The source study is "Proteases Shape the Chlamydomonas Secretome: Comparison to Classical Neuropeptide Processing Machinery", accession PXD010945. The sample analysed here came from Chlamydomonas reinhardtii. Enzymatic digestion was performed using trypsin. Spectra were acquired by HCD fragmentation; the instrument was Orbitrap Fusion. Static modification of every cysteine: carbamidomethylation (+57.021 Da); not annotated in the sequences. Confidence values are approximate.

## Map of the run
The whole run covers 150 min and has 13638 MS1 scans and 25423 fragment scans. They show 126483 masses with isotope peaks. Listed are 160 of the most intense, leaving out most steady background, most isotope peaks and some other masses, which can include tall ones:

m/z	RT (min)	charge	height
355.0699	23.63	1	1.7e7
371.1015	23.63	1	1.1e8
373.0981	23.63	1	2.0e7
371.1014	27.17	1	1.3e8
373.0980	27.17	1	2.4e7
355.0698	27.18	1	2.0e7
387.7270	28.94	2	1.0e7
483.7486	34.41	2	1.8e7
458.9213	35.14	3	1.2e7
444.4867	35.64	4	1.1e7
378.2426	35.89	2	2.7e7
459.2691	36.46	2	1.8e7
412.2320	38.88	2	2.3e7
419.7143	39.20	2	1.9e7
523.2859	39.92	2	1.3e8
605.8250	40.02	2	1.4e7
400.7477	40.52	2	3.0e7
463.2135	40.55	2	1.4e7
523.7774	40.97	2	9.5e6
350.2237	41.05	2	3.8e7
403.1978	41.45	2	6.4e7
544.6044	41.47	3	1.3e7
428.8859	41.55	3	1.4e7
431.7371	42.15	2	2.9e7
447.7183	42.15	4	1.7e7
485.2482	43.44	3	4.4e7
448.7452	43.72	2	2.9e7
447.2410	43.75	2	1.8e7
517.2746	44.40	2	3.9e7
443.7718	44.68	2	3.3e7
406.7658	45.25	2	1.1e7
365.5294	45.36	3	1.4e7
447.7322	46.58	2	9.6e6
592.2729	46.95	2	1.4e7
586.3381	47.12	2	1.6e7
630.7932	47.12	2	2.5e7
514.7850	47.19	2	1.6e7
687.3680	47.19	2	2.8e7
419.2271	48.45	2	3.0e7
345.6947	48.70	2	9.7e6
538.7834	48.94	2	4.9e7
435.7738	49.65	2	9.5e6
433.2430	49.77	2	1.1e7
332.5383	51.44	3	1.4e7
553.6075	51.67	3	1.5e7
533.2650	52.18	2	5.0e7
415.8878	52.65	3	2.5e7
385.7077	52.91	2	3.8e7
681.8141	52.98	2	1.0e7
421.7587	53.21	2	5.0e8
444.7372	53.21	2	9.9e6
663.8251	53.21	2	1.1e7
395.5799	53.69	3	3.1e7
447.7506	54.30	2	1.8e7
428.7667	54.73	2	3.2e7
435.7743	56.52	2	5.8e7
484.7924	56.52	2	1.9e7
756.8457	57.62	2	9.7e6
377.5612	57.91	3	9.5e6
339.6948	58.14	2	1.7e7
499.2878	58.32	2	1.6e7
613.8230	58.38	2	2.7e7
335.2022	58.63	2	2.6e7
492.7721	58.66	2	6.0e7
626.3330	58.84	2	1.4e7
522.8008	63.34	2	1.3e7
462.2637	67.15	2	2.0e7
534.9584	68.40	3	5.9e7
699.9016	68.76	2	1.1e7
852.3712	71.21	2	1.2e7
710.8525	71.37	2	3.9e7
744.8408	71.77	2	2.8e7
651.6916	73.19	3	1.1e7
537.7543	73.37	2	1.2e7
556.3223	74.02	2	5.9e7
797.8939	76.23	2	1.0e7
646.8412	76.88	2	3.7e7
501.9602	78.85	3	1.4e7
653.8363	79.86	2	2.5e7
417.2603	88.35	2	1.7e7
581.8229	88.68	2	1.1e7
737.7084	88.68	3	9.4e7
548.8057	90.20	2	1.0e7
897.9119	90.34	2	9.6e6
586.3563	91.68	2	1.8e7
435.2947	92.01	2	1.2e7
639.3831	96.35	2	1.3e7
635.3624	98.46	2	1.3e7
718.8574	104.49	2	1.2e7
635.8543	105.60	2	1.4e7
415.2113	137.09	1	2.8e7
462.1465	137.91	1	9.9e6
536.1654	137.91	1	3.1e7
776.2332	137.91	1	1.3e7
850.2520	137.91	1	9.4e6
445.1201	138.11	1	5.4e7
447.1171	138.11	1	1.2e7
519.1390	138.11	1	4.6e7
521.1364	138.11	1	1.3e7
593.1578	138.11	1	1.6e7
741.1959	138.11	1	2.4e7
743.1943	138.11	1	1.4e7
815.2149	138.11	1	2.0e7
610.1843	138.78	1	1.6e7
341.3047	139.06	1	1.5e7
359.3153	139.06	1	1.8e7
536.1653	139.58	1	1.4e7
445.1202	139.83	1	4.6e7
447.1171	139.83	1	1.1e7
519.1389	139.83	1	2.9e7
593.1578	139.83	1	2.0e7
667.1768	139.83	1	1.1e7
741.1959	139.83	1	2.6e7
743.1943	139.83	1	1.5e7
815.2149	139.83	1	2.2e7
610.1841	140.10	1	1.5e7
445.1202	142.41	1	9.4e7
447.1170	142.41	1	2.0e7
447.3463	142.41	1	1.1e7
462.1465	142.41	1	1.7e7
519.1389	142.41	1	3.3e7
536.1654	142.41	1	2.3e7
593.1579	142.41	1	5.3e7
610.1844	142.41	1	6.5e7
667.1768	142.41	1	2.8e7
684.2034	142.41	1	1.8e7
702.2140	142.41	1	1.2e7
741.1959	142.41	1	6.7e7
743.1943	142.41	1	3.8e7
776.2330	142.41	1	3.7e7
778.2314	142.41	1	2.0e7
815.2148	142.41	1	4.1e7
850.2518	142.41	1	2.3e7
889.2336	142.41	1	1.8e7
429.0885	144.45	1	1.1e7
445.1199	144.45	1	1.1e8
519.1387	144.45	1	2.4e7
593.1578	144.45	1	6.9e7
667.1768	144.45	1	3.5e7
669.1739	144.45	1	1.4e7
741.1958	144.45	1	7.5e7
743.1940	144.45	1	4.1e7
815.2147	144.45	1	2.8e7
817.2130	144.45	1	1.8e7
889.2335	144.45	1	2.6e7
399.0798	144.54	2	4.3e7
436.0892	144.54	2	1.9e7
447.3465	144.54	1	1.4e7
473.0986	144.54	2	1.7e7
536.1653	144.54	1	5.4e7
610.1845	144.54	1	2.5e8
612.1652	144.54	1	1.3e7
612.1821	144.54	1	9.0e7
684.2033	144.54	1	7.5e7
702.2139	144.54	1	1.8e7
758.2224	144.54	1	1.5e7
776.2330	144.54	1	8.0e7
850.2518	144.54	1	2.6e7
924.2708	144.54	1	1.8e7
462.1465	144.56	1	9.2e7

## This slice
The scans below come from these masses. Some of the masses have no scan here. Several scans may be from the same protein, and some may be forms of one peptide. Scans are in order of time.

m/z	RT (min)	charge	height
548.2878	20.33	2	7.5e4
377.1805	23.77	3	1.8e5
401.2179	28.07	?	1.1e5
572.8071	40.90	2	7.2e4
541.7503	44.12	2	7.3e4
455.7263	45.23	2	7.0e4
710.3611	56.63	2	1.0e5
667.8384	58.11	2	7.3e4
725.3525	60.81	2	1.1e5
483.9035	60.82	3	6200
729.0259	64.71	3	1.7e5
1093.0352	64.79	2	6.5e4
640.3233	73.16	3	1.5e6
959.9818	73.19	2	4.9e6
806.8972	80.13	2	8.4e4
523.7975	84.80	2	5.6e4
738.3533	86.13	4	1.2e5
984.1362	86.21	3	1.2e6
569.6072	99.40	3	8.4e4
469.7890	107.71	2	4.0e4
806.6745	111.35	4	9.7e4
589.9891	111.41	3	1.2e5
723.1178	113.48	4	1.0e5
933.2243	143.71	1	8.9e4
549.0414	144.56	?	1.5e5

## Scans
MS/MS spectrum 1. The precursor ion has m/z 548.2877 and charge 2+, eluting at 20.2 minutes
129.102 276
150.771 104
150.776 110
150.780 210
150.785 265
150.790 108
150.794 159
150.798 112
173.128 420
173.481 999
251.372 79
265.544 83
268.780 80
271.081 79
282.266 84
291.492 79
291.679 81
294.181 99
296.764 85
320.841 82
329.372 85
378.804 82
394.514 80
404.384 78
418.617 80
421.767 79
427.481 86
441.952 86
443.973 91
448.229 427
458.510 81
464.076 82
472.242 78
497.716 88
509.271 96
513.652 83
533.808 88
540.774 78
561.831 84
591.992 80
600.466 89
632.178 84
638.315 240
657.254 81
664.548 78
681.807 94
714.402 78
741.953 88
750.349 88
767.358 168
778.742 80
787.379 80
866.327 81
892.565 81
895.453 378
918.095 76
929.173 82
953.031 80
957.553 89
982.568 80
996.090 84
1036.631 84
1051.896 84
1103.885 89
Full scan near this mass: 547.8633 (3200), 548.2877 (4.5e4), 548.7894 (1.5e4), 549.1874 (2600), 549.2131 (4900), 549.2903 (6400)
Peaks accounted for: 294.181: y2; 509.271: y4; 638.315: y5; 767.358: y6; 895.453: y7; 448.229: y7²⁺; 129.102: y1-H2O; 173.128: a2
Plausible peptides:
#1 TVKEESQFK (0.99)

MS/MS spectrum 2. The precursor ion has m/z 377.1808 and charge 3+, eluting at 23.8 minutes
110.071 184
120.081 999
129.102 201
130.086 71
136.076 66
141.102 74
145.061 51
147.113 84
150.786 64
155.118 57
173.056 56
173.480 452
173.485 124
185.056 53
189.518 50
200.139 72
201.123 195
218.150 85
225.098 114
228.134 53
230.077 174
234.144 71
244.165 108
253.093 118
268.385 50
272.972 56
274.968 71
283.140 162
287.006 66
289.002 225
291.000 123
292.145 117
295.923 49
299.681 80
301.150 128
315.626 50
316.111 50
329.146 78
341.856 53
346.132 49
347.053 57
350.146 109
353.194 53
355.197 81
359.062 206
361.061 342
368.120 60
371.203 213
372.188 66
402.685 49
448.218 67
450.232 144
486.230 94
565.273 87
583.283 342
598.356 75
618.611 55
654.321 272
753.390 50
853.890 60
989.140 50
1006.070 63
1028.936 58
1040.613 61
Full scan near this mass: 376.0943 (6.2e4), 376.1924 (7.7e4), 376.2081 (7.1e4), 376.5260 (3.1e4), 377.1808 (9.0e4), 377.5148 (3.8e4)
Peaks accounted for: 147.113: y1; 218.150: y2; 565.273: b5; 283.140: b5²⁺; 129.102: y1-H2O; 130.086: y1-NH3; 200.139: y2-H2O; 201.123: y2-NH3; 110.071: imm H
Plausible peptides:
#1 HEQGLM[+15.9949]EAAK (0.85)

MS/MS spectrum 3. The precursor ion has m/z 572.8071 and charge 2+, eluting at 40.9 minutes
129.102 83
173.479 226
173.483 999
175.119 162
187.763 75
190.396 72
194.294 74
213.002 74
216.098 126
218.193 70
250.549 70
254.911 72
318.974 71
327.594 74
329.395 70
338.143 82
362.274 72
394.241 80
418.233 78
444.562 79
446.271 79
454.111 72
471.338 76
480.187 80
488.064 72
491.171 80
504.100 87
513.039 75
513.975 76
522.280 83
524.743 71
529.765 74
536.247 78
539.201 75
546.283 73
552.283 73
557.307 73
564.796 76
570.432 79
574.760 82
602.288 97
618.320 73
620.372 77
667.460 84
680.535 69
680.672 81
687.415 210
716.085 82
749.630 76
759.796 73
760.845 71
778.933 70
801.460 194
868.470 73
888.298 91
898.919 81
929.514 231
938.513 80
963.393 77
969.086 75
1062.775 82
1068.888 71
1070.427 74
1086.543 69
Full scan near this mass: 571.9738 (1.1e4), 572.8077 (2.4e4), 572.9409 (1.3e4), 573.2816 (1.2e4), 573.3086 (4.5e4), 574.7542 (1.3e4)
Peaks accounted for: 175.119: y1; 446.271: y4; 687.415: y6; 801.460: y7; 929.514: y8; 522.280: y9²⁺; 216.098: b2; 557.307: y5-NH3
Plausible peptides:
#1 TNQNIQSLAR (0.99)

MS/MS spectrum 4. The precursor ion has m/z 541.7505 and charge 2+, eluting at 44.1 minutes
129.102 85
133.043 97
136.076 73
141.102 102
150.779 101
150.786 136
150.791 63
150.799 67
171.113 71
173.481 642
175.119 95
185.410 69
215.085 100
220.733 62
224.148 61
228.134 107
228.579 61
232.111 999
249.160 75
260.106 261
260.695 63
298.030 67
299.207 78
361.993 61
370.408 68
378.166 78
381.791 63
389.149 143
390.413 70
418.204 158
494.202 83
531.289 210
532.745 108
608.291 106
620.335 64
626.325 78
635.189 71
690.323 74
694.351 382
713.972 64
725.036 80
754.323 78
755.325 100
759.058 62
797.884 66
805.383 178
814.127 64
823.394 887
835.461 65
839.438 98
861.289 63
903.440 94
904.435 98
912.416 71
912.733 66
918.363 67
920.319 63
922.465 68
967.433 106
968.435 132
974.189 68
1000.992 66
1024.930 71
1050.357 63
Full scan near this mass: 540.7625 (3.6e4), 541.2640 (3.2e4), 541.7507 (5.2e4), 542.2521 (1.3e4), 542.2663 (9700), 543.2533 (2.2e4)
Peaks accounted for: 175.119: y1; 418.204: y3; 531.289: y4; 694.351: y5; 823.394: y6; 922.465: y7; 260.106: b2; 389.149: b3; 805.383: y6-H2O; 133.043: a1; 232.111: a2; 532.745: precursor-H2O²⁺; 136.076: imm Y
Plausible peptides:
#1 CVEYLNER (0.99)
Another precursor seems to contribute: IGGVM[+15.9949]IM[+15.9949]GDR, charge 2, m/z 540.76; its peaks: 171.113: b2; 228.134: b3; 494.202: y4; 754.323: y6; 967.433: y9

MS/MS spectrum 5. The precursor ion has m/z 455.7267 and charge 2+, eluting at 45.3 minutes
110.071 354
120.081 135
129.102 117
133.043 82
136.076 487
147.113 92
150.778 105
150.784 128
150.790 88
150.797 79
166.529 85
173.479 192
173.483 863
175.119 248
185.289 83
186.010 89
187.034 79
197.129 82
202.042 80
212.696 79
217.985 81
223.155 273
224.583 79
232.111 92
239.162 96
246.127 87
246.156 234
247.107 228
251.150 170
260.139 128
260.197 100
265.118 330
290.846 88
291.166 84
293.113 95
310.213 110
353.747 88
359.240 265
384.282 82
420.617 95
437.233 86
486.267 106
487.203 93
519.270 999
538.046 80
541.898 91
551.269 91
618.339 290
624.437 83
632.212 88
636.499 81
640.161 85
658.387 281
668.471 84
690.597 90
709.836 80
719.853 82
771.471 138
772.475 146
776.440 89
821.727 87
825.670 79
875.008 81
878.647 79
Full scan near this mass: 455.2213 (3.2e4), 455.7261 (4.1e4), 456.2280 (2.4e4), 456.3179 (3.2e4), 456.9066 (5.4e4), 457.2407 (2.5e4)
Peaks accounted for: 175.119: y1; 246.156: y2; 359.240: y3; 519.270: y4; 260.139: y4²⁺; 618.339: y5; 293.113: b2; 265.118: a2; 133.043: imm C(cam); 136.076: imm Y
Plausible peptides:
#1 EYVCIAR (0.98)

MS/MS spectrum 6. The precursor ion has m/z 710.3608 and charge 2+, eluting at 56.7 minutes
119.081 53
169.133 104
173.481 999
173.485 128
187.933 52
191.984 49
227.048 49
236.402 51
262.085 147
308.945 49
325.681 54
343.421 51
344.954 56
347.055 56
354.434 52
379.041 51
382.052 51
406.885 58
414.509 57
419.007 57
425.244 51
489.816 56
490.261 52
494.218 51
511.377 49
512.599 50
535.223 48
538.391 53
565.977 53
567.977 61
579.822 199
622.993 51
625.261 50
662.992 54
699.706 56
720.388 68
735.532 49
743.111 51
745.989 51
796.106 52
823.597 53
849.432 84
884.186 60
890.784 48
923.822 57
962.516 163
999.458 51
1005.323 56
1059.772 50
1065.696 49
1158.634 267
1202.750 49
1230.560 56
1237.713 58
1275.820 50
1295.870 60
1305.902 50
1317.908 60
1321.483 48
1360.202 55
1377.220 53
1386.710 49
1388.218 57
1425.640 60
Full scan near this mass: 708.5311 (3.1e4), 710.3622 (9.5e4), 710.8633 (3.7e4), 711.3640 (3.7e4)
Peaks accounted for: 720.388: y7; 849.432: y8; 962.516: y9; 1158.634: y11; 579.822: y11²⁺; 262.085: b2
Plausible peptides:
#1 TCPVLESGTTNLK (0.80)

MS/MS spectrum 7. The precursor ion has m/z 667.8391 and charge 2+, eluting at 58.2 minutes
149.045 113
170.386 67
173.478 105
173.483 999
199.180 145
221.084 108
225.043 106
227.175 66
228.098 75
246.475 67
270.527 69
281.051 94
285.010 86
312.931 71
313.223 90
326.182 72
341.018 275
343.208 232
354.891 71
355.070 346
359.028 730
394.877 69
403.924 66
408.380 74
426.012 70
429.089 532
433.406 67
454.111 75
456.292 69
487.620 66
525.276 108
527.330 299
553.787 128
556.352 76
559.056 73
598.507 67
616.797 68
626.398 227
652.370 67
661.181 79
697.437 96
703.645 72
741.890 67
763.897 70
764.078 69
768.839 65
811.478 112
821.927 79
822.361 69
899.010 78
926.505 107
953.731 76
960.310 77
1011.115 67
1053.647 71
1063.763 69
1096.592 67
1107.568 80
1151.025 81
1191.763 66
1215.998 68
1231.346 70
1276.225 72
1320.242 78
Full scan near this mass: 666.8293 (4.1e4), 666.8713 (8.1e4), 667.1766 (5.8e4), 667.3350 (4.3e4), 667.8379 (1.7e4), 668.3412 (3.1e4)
Peaks accounted for: 343.208: y3; 456.292: y4; 527.330: y5; 626.398: y6; 697.437: y7; 811.478: y8; 926.505: y9; 326.182: y3-NH3; 228.098: b3-H2O
Plausible peptides:
#1 STGYDNAVALPAR (0.99)

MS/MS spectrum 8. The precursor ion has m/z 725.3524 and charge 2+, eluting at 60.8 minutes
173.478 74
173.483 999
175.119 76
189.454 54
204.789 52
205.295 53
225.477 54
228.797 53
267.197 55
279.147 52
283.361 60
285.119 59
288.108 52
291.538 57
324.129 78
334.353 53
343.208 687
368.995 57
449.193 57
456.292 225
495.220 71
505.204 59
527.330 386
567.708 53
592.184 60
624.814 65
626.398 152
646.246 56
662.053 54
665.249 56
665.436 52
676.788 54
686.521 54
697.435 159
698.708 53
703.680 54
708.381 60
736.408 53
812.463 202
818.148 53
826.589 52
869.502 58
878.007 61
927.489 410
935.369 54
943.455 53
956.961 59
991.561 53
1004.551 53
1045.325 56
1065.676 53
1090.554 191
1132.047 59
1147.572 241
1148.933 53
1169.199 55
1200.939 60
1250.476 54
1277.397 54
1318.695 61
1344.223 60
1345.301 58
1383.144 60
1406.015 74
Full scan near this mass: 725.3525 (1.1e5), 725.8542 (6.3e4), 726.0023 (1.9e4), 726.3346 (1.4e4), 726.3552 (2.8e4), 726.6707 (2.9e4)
Against scan 7, the neutral mass is about 115.03 Da heavier. Shared peaks include scan 7's y3, y4, y5, y6 and y7.
Peaks accounted for: 175.119: y1; 343.208: y3; 456.292: y4; 527.330: y5; 626.398: y6; 697.435: y7; 812.463: y8; 927.489: y9; 1090.554: y10; 1147.572: y11; 624.814: y12²⁺; 285.119: b4-H2O; 505.204: b6-H2O
Plausible peptides:
#1 GGSTGYDN[+0.9840]AVALPAR (0.99)

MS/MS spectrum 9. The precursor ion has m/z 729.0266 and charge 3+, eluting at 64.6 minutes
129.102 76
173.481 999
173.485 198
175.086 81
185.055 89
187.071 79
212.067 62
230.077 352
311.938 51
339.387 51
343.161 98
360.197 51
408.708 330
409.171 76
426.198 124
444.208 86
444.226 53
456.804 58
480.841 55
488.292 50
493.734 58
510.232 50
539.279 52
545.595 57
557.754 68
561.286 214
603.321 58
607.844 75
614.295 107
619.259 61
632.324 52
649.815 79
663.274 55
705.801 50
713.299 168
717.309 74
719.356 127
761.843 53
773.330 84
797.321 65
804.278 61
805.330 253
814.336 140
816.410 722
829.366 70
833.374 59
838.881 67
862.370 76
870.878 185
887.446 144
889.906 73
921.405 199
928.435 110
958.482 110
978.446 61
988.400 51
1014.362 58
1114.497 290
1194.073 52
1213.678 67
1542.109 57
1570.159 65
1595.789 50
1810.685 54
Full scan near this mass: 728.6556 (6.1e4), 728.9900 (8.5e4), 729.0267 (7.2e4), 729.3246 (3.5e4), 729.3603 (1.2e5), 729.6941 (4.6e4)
Peaks accounted for: 561.286: y5; 632.324: y6; 719.356: y7; 816.410: y8; 408.708: y8²⁺; 887.446: y9; 444.226: y9²⁺; 958.482: y10; 829.366: b8; 928.435: b9; 1114.497: b11; 129.102: y1-H2O; 343.161: internal ENV; 444.208: internal TENV
Plausible peptides:
#1 IGEGQTENVGELAAPSAPTESK (0.90)

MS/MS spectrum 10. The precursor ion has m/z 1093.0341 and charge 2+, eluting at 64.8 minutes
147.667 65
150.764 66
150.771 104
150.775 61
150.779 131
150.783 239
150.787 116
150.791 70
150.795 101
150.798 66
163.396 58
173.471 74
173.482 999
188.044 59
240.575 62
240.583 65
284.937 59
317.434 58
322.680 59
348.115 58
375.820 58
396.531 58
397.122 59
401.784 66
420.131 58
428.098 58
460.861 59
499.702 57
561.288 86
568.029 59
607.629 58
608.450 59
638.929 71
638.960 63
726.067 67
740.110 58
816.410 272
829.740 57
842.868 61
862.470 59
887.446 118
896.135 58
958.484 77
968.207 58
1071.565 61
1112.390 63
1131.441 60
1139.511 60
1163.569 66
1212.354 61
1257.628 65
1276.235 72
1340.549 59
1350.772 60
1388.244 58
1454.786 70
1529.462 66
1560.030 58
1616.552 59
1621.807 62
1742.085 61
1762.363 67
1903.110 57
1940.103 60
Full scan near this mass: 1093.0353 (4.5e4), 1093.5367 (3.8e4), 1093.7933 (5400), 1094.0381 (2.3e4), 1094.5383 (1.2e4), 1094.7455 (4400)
The same neutral mass as scan 9, at another charge and at about the same time. The peaks in common include scan 9's y5, y8, y9 and y10.
Peaks accounted for: 561.288: y5; 816.410: y8; 887.446: y9; 958.484: y10; 1071.565: y11; 1257.628: y13
Plausible peptides:
#1 IGEGQTENVGELAAPSAPTESK (0.90)

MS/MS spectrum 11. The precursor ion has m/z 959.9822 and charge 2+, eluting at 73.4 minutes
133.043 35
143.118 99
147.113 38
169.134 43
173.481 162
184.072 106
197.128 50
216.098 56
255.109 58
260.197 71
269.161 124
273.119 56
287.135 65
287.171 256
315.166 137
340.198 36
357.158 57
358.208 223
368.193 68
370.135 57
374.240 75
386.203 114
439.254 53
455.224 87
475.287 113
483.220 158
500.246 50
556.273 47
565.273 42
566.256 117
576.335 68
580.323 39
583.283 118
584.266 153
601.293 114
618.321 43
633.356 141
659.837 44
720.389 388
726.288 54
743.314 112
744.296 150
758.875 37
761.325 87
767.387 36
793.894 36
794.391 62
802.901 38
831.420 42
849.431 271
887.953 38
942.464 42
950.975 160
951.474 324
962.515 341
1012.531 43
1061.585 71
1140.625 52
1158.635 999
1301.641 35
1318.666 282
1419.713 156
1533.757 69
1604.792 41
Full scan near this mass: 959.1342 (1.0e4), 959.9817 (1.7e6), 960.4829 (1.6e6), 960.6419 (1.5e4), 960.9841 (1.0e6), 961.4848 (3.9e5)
Peaks accounted for: 147.113: y1; 260.197: y2; 374.240: y3; 475.287: y4; 576.335: y5; 633.356: y6; 720.389: y7; 849.431: y8; 962.515: y9; 1061.585: y10; 1158.635: y11; 1318.666: y12; 659.837: y12²⁺; 1419.713: y13; 1533.757: y14; 767.387: y14²⁺; 1604.792: y15; 802.901: y15²⁺; 887.953: y17²⁺; 315.166: b4; 386.203: b5; 500.246: b6; 601.293: b7; 761.325: b8; 831.420: y8-H2O; 1140.625: y11-H2O; 1301.641: y12-NH3; 758.875: y14-NH3²⁺; 793.894: y15-H2O²⁺; 794.391: y15-NH3²⁺; 184.072: b3-H2O; 368.193: b5-H2O; 483.220: b6-NH3; 583.283: b7-H2O; 584.266: b7-NH3; 743.314: b8-H2O; 744.296: b8-NH3; 287.171: a4; 358.208: a5; 950.975: precursor-H2O²⁺; 951.474: precursor-NH3²⁺; 169.134: internal PV-CO; 197.128: internal PV; 216.098: internal NT; 287.135: internal ANT; 357.158: internal CPV; 439.254: internal PVLE; 133.043: imm C(cam)
Plausible peptides:
#1 GSGIANTCPVLESGTTNLK (0.99)

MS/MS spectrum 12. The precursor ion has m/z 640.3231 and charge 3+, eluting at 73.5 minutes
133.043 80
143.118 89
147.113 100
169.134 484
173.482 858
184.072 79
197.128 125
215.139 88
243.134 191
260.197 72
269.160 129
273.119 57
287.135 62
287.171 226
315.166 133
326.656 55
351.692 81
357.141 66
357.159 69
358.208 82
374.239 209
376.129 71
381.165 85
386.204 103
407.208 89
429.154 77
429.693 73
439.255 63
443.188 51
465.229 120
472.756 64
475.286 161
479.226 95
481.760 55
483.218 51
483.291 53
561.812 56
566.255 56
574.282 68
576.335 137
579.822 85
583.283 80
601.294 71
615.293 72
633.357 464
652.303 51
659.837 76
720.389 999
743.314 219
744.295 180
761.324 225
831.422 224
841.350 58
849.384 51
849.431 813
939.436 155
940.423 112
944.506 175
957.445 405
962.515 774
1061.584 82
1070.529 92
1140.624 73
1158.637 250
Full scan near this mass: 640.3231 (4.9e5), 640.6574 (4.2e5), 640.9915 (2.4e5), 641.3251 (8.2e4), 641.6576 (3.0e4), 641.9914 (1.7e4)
Same neutral mass as scan 11, in a different charge state and at about the same time. The peaks in common include that scan's y5, y6, y7, y8, y9, y10, y11 and y12²⁺.
Peaks accounted for: 147.113: y1; 260.197: y2; 374.239: y3; 475.286: y4; 576.335: y5; 633.357: y6; 720.389: y7; 849.431: y8; 962.515: y9; 481.760: y9²⁺; 1061.584: y10; 1158.637: y11; 579.822: y11²⁺; 659.837: y12²⁺; 315.166: b4; 386.204: b5; 601.294: b7; 761.324: b8; 957.445: b10; 1070.529: b11; 351.692: y7-H2O²⁺; 831.422: y8-H2O; 944.506: y9-H2O; 472.756: y9-H2O²⁺; 1140.624: y11-H2O; 184.072: b3-H2O; 483.218: b6-NH3; 583.283: b7-H2O; 743.314: b8-H2O; 744.295: b8-NH3; 841.350: b9-NH3; 939.436: b10-H2O; 940.423: b10-NH3; 287.171: a4; 358.208: a5; 169.134: internal PV-CO; 197.128: internal PV; 215.139: internal LE-CO; 243.134: internal LE; 287.135: internal ANT; 357.159: internal CPV; 376.129: internal NTC; 439.255: internal PVLE; 133.043: imm C(cam)
Plausible peptides:
#1 GSGIANTCPVLESGTTNLK (0.99)

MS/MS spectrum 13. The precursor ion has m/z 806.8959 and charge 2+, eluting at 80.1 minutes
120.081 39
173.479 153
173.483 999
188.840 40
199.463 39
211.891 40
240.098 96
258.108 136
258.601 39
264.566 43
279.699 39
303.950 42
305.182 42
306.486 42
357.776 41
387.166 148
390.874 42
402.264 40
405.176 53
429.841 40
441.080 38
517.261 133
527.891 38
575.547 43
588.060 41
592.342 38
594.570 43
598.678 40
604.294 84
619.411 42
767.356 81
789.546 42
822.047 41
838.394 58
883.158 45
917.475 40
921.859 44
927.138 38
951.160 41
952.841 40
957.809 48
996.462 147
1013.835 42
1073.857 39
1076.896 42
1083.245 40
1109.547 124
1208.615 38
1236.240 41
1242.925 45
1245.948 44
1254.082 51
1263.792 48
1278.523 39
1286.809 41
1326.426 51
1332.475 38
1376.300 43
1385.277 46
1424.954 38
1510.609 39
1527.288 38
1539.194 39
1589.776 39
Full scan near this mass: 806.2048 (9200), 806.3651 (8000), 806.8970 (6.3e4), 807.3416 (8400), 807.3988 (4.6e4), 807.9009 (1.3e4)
Peaks accounted for: 305.182: y3; 517.261: y5; 604.294: y6; 767.356: y7; 838.394: y8; 996.462: y10; 1109.547: y11; 1208.615: y12; 258.108: b2; 405.176: b3; 240.098: b2-H2O; 387.166: b3-H2O; 120.081: imm F
Plausible peptides:
#1 EQFVLSAAYSPDGTK (0.99)

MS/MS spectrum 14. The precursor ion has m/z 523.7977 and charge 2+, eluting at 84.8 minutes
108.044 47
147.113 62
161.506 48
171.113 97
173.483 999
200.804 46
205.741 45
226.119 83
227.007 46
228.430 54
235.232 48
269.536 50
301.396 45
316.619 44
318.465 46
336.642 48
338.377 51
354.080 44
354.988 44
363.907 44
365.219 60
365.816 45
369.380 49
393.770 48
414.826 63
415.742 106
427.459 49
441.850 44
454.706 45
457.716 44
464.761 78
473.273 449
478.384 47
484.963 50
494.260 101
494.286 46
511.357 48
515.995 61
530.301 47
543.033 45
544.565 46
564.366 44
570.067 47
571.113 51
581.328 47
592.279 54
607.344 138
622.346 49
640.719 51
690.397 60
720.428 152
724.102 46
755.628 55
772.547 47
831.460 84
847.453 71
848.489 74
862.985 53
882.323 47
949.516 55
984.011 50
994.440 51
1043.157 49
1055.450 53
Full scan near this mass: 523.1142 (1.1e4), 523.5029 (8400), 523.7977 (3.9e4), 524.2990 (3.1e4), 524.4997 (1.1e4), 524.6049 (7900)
Peaks accounted for: 147.113: y1; 365.219: y3; 494.260: y4; 607.344: y5; 720.428: y6; 848.489: y7; 473.273: y8²⁺; 831.460: y7-NH3; 415.742: y7-H2O²⁺; 464.761: y8-NH3²⁺; 171.113: a2; 581.328: internal PQLLE
Plausible peptides:
#1 TPQLLEFAK (0.99)

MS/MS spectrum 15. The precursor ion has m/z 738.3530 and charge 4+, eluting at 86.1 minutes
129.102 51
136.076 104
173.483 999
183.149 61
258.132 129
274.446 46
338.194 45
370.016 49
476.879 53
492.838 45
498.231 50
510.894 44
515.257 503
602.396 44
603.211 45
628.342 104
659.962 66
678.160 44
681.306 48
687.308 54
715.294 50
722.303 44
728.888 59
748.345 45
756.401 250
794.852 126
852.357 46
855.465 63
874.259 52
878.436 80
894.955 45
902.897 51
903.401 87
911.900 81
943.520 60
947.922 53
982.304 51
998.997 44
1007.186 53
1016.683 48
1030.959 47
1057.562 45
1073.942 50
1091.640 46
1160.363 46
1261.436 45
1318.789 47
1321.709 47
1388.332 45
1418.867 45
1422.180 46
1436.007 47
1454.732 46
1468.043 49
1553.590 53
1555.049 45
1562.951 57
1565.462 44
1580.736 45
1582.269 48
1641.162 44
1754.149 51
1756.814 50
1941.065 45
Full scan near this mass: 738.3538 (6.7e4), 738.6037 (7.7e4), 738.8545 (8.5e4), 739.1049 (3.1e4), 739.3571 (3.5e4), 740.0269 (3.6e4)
Peaks accounted for: 515.257: y5; 258.132: y5²⁺; 628.342: y6; 756.401: y7; 855.465: y8; 1057.562: y10; 794.852: b16²⁺; 911.900: b18²⁺; 498.231: y5-NH3; 902.897: b18-H2O²⁺; 129.102: a2; 136.076: imm Y; 903.401: b18-H2O²⁺ M+1
Plausible peptides:
#1 VGSDGSAELKEDDGIDYAATTVQLPGGER (0.90)

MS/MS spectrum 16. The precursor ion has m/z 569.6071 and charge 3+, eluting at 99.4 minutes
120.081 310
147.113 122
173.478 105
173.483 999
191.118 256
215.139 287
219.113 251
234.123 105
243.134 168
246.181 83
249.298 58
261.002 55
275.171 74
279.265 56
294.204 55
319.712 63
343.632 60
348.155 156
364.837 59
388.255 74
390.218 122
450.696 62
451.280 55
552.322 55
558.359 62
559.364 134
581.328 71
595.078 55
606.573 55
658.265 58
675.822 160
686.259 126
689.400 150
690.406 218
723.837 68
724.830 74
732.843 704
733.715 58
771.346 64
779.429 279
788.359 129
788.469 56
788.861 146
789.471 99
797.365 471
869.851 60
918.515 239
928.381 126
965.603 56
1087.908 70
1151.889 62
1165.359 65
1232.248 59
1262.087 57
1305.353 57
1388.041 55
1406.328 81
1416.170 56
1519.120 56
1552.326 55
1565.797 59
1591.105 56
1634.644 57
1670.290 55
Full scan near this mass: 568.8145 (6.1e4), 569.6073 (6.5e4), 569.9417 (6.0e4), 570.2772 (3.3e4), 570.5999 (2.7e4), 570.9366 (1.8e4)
Peaks accounted for: 147.113: y1; 246.181: y2; 581.328: y5; 779.429: y7; 390.218: y7²⁺; 675.822: y11²⁺; 732.843: y12²⁺; 797.365: y13²⁺; 243.134: b2; 928.381: b7; 723.837: y12-H2O²⁺; 788.359: y13-H2O²⁺; 215.139: a2; 120.081: imm F; 788.861: y13-H2O²⁺ M+1
Plausible peptides:
#1 LENFCIEPTSFTVK with a sodium ion in place of a proton (+21.982 Da); the site is not settled (0.90)

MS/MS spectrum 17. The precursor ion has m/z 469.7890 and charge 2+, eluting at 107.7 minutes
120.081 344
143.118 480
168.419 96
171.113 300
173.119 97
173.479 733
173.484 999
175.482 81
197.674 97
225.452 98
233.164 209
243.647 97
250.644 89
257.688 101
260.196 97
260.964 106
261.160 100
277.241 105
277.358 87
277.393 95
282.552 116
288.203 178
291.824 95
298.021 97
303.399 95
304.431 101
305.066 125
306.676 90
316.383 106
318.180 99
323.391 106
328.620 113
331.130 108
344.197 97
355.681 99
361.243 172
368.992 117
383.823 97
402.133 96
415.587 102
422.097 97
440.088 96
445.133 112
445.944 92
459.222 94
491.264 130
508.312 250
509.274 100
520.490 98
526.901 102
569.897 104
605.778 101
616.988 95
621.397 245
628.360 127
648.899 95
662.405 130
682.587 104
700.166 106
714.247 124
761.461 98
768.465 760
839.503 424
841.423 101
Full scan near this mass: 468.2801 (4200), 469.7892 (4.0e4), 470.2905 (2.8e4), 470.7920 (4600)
Peaks accounted for: 260.196: y2; 361.243: y3; 508.312: y4; 621.397: y5; 768.465: y6; 839.503: y7; 171.113: b2; 318.180: b3; 143.118: a2; 509.274: internal FLFT; 120.081: imm F
Plausible peptides:
#1 VAFLFTIK (0.99)

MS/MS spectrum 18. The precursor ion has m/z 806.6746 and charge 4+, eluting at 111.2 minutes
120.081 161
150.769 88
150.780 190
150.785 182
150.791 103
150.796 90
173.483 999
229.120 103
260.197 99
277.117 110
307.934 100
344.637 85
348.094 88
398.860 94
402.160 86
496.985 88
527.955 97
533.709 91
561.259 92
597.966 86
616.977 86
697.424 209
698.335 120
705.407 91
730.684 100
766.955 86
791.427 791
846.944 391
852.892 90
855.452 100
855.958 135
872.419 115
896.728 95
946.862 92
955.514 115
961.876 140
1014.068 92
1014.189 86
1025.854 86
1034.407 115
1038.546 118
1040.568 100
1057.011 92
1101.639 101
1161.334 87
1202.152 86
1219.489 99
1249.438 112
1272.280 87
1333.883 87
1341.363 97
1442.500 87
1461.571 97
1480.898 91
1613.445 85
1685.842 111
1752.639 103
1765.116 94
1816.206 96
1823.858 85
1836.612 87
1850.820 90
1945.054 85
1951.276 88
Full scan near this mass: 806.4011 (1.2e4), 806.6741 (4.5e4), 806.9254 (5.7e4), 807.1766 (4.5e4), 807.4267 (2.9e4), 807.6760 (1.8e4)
Peaks accounted for: 260.197: y2; 697.424: y6; 791.427: y15²⁺; 527.955: y15³⁺; 855.452: y16²⁺; 955.514: y18²⁺; 698.335: b7; 1038.546: b11; 846.944: y16-NH3²⁺; 120.081: imm F; 855.958: y16²⁺ M+1
Plausible peptides:
#1 VDPVTGEIAGVFESIQPSDTDLGAKPPKDIK (0.60)

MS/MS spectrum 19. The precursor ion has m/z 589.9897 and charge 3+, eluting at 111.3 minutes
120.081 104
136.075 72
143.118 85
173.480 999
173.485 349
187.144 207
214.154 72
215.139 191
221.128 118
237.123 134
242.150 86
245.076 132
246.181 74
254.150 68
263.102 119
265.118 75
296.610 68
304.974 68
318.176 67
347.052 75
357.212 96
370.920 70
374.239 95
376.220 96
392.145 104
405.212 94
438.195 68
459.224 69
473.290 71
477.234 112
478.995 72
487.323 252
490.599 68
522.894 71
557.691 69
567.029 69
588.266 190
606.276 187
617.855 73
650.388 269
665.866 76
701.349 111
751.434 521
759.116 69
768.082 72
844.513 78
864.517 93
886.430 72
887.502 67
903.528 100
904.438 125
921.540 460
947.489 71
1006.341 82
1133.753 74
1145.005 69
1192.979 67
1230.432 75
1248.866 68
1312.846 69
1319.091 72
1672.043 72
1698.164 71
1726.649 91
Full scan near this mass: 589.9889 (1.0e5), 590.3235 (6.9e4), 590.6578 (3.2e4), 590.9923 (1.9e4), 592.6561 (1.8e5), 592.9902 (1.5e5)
Peaks accounted for: 246.181: y2; 374.239: y3; 487.323: y4; 650.388: y5; 751.434: y6; 376.220: y6²⁺; 864.517: y7; 921.540: y8; 215.139: b2; 477.234: b4; 606.276: b5; 904.438: b8; 357.212: y3-NH3; 903.528: y8-H2O; 459.224: b4-H2O; 588.266: b5-H2O; 701.349: b6-H2O; 886.430: b8-H2O; 187.144: a2; 214.154: internal IQ-CO; 237.123: internal TY-CO; 242.150: internal IQ; 245.076: internal DE; 263.102: internal FD; 265.118: internal TY; 392.145: internal FDE; 405.212: internal YLQ; 120.081: imm F; 136.075: imm Y
Plausible peptides:
#1 LTFDEIQGLTYLQVK (0.99)

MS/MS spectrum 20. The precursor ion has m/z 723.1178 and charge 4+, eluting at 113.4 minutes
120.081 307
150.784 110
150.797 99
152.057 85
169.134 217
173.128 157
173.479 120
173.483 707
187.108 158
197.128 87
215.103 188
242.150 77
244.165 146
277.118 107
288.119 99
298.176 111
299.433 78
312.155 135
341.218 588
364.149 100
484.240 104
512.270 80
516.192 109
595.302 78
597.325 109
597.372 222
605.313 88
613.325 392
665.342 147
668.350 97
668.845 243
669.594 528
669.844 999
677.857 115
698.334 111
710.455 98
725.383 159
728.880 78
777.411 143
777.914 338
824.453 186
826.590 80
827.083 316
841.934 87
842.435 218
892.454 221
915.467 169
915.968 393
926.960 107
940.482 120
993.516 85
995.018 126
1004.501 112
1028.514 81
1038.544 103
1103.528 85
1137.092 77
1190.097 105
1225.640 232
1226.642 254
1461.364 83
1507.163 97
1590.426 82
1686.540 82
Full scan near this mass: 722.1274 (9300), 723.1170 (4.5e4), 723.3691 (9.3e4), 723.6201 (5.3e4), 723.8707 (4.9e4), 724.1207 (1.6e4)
Peaks accounted for: 244.165: y2; 341.218: y3; 597.372: y6; 710.455: y7; 1225.640: y12; 613.325: y12²⁺; 777.411: y15²⁺; 1004.501: y19²⁺; 827.083: y24³⁺; 892.454: y26³⁺; 669.594: y26⁴⁺; 215.103: b2; 312.155: b3; 512.270: b5; 698.334: b7; 1038.544: b11; 668.350: y13-H2O²⁺; 668.845: y13-NH3²⁺; 725.383: y14-NH3²⁺; 187.108: a2; 242.150: internal IAG; 288.119: internal TGE; 298.176: internal PVT; 484.240: internal PVTGE; 516.192: internal PSDTD; 597.325: internal PVTGEI; 120.081: imm F; 669.844: y26⁴⁺ M+1; 1226.642: y12 M+1
Plausible peptides:
#1 VDPVTGEIAGVFESIQPSDTDLGAKPPK + a sodium ion in place of a proton (+21.982 Da) (site open) (0.40)

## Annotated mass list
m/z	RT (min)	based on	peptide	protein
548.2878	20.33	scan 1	TVKEESQFK	PSBO
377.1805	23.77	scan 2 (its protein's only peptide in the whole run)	HEQGLM[+15.9949]EAAK	CFAP74 (rests on one peptide)
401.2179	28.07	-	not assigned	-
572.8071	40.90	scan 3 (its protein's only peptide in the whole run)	TNQNIQSLAR	Fer1 (rests on one peptide)
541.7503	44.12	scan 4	CVEYLNER	Polyadenylate-binding protein (A0A2K3E7A5)
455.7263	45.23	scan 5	EYVCIAR	Uncharacterized protein (A0A2K3DX78)
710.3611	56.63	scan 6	TCPVLESGTTNLK (uncertain)	PSBO, if the peptide is right
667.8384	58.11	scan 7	STGYDNAVALPAR	PSBO
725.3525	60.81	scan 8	GGSTGYDN[+0.9840]AVALPAR	PSBO
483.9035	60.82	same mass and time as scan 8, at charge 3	GGSTGYDN[+0.9840]AVALPAR	PSBO
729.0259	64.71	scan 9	IGEGQTENVGELAAPSAPTESK	Uncharacterized protein (A0A2K3D855)
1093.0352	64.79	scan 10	IGEGQTENVGELAAPSAPTESK	Uncharacterized protein (A0A2K3D855)
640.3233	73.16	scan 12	GSGIANTCPVLESGTTNLK	PSBO
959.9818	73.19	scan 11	GSGIANTCPVLESGTTNLK	PSBO
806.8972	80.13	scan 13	EQFVLSAAYSPDGTK	Uncharacterized protein (A0A2K3D855)
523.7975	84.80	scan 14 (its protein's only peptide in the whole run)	TPQLLEFAK	3,4-dihydroxy-2-butanone-4-phosphate synthase (A0A2K3CXZ7) (rests on one peptide)
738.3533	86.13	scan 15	VGSDGSAELKEDDGIDYAATTVQLPGGER	PSBO
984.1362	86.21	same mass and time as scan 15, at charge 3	VGSDGSAELKEDDGIDYAATTVQLPGGER	PSBO
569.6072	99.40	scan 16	LENFCIEPTSFTVK with a sodium ion in place of a proton (+21.982 Da); the site is not settled	PSBO
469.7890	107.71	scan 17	VAFLFTIK	PSBO
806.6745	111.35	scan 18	VDPVTGEIAGVFESIQPSDTDLGAKPPKDIK (uncertain)	PSBO, if the peptide is right
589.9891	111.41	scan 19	LTFDEIQGLTYLQVK	PSBO
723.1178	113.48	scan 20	VDPVTGEIAGVFESIQPSDTDLGAKPPK and a sodium ion in place of a proton (+21.982 Da), position not fixed by the fragments (only a guess)	PSBO, if the peptide is right
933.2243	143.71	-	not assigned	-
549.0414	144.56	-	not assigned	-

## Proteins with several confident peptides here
- Scans 1, 7, 8, 11, 12, 15, 16, 17 and 19: 8 peptides of Oxygen-evolving enhancer protein 1, chloroplastic (PSBO, P12853). These scans cover residues 52-85, 94-113, 141-177 and 209-223 of its 291 residues. Scans 6, 18 and 20 may belong here too.
- Scans 9, 10 and 13: 2 peptides of Uncharacterized protein (CHLRE_11g468377v5, A0A2K3D855). These scans cover residues 133-154 and 159-173 of its 316 residues.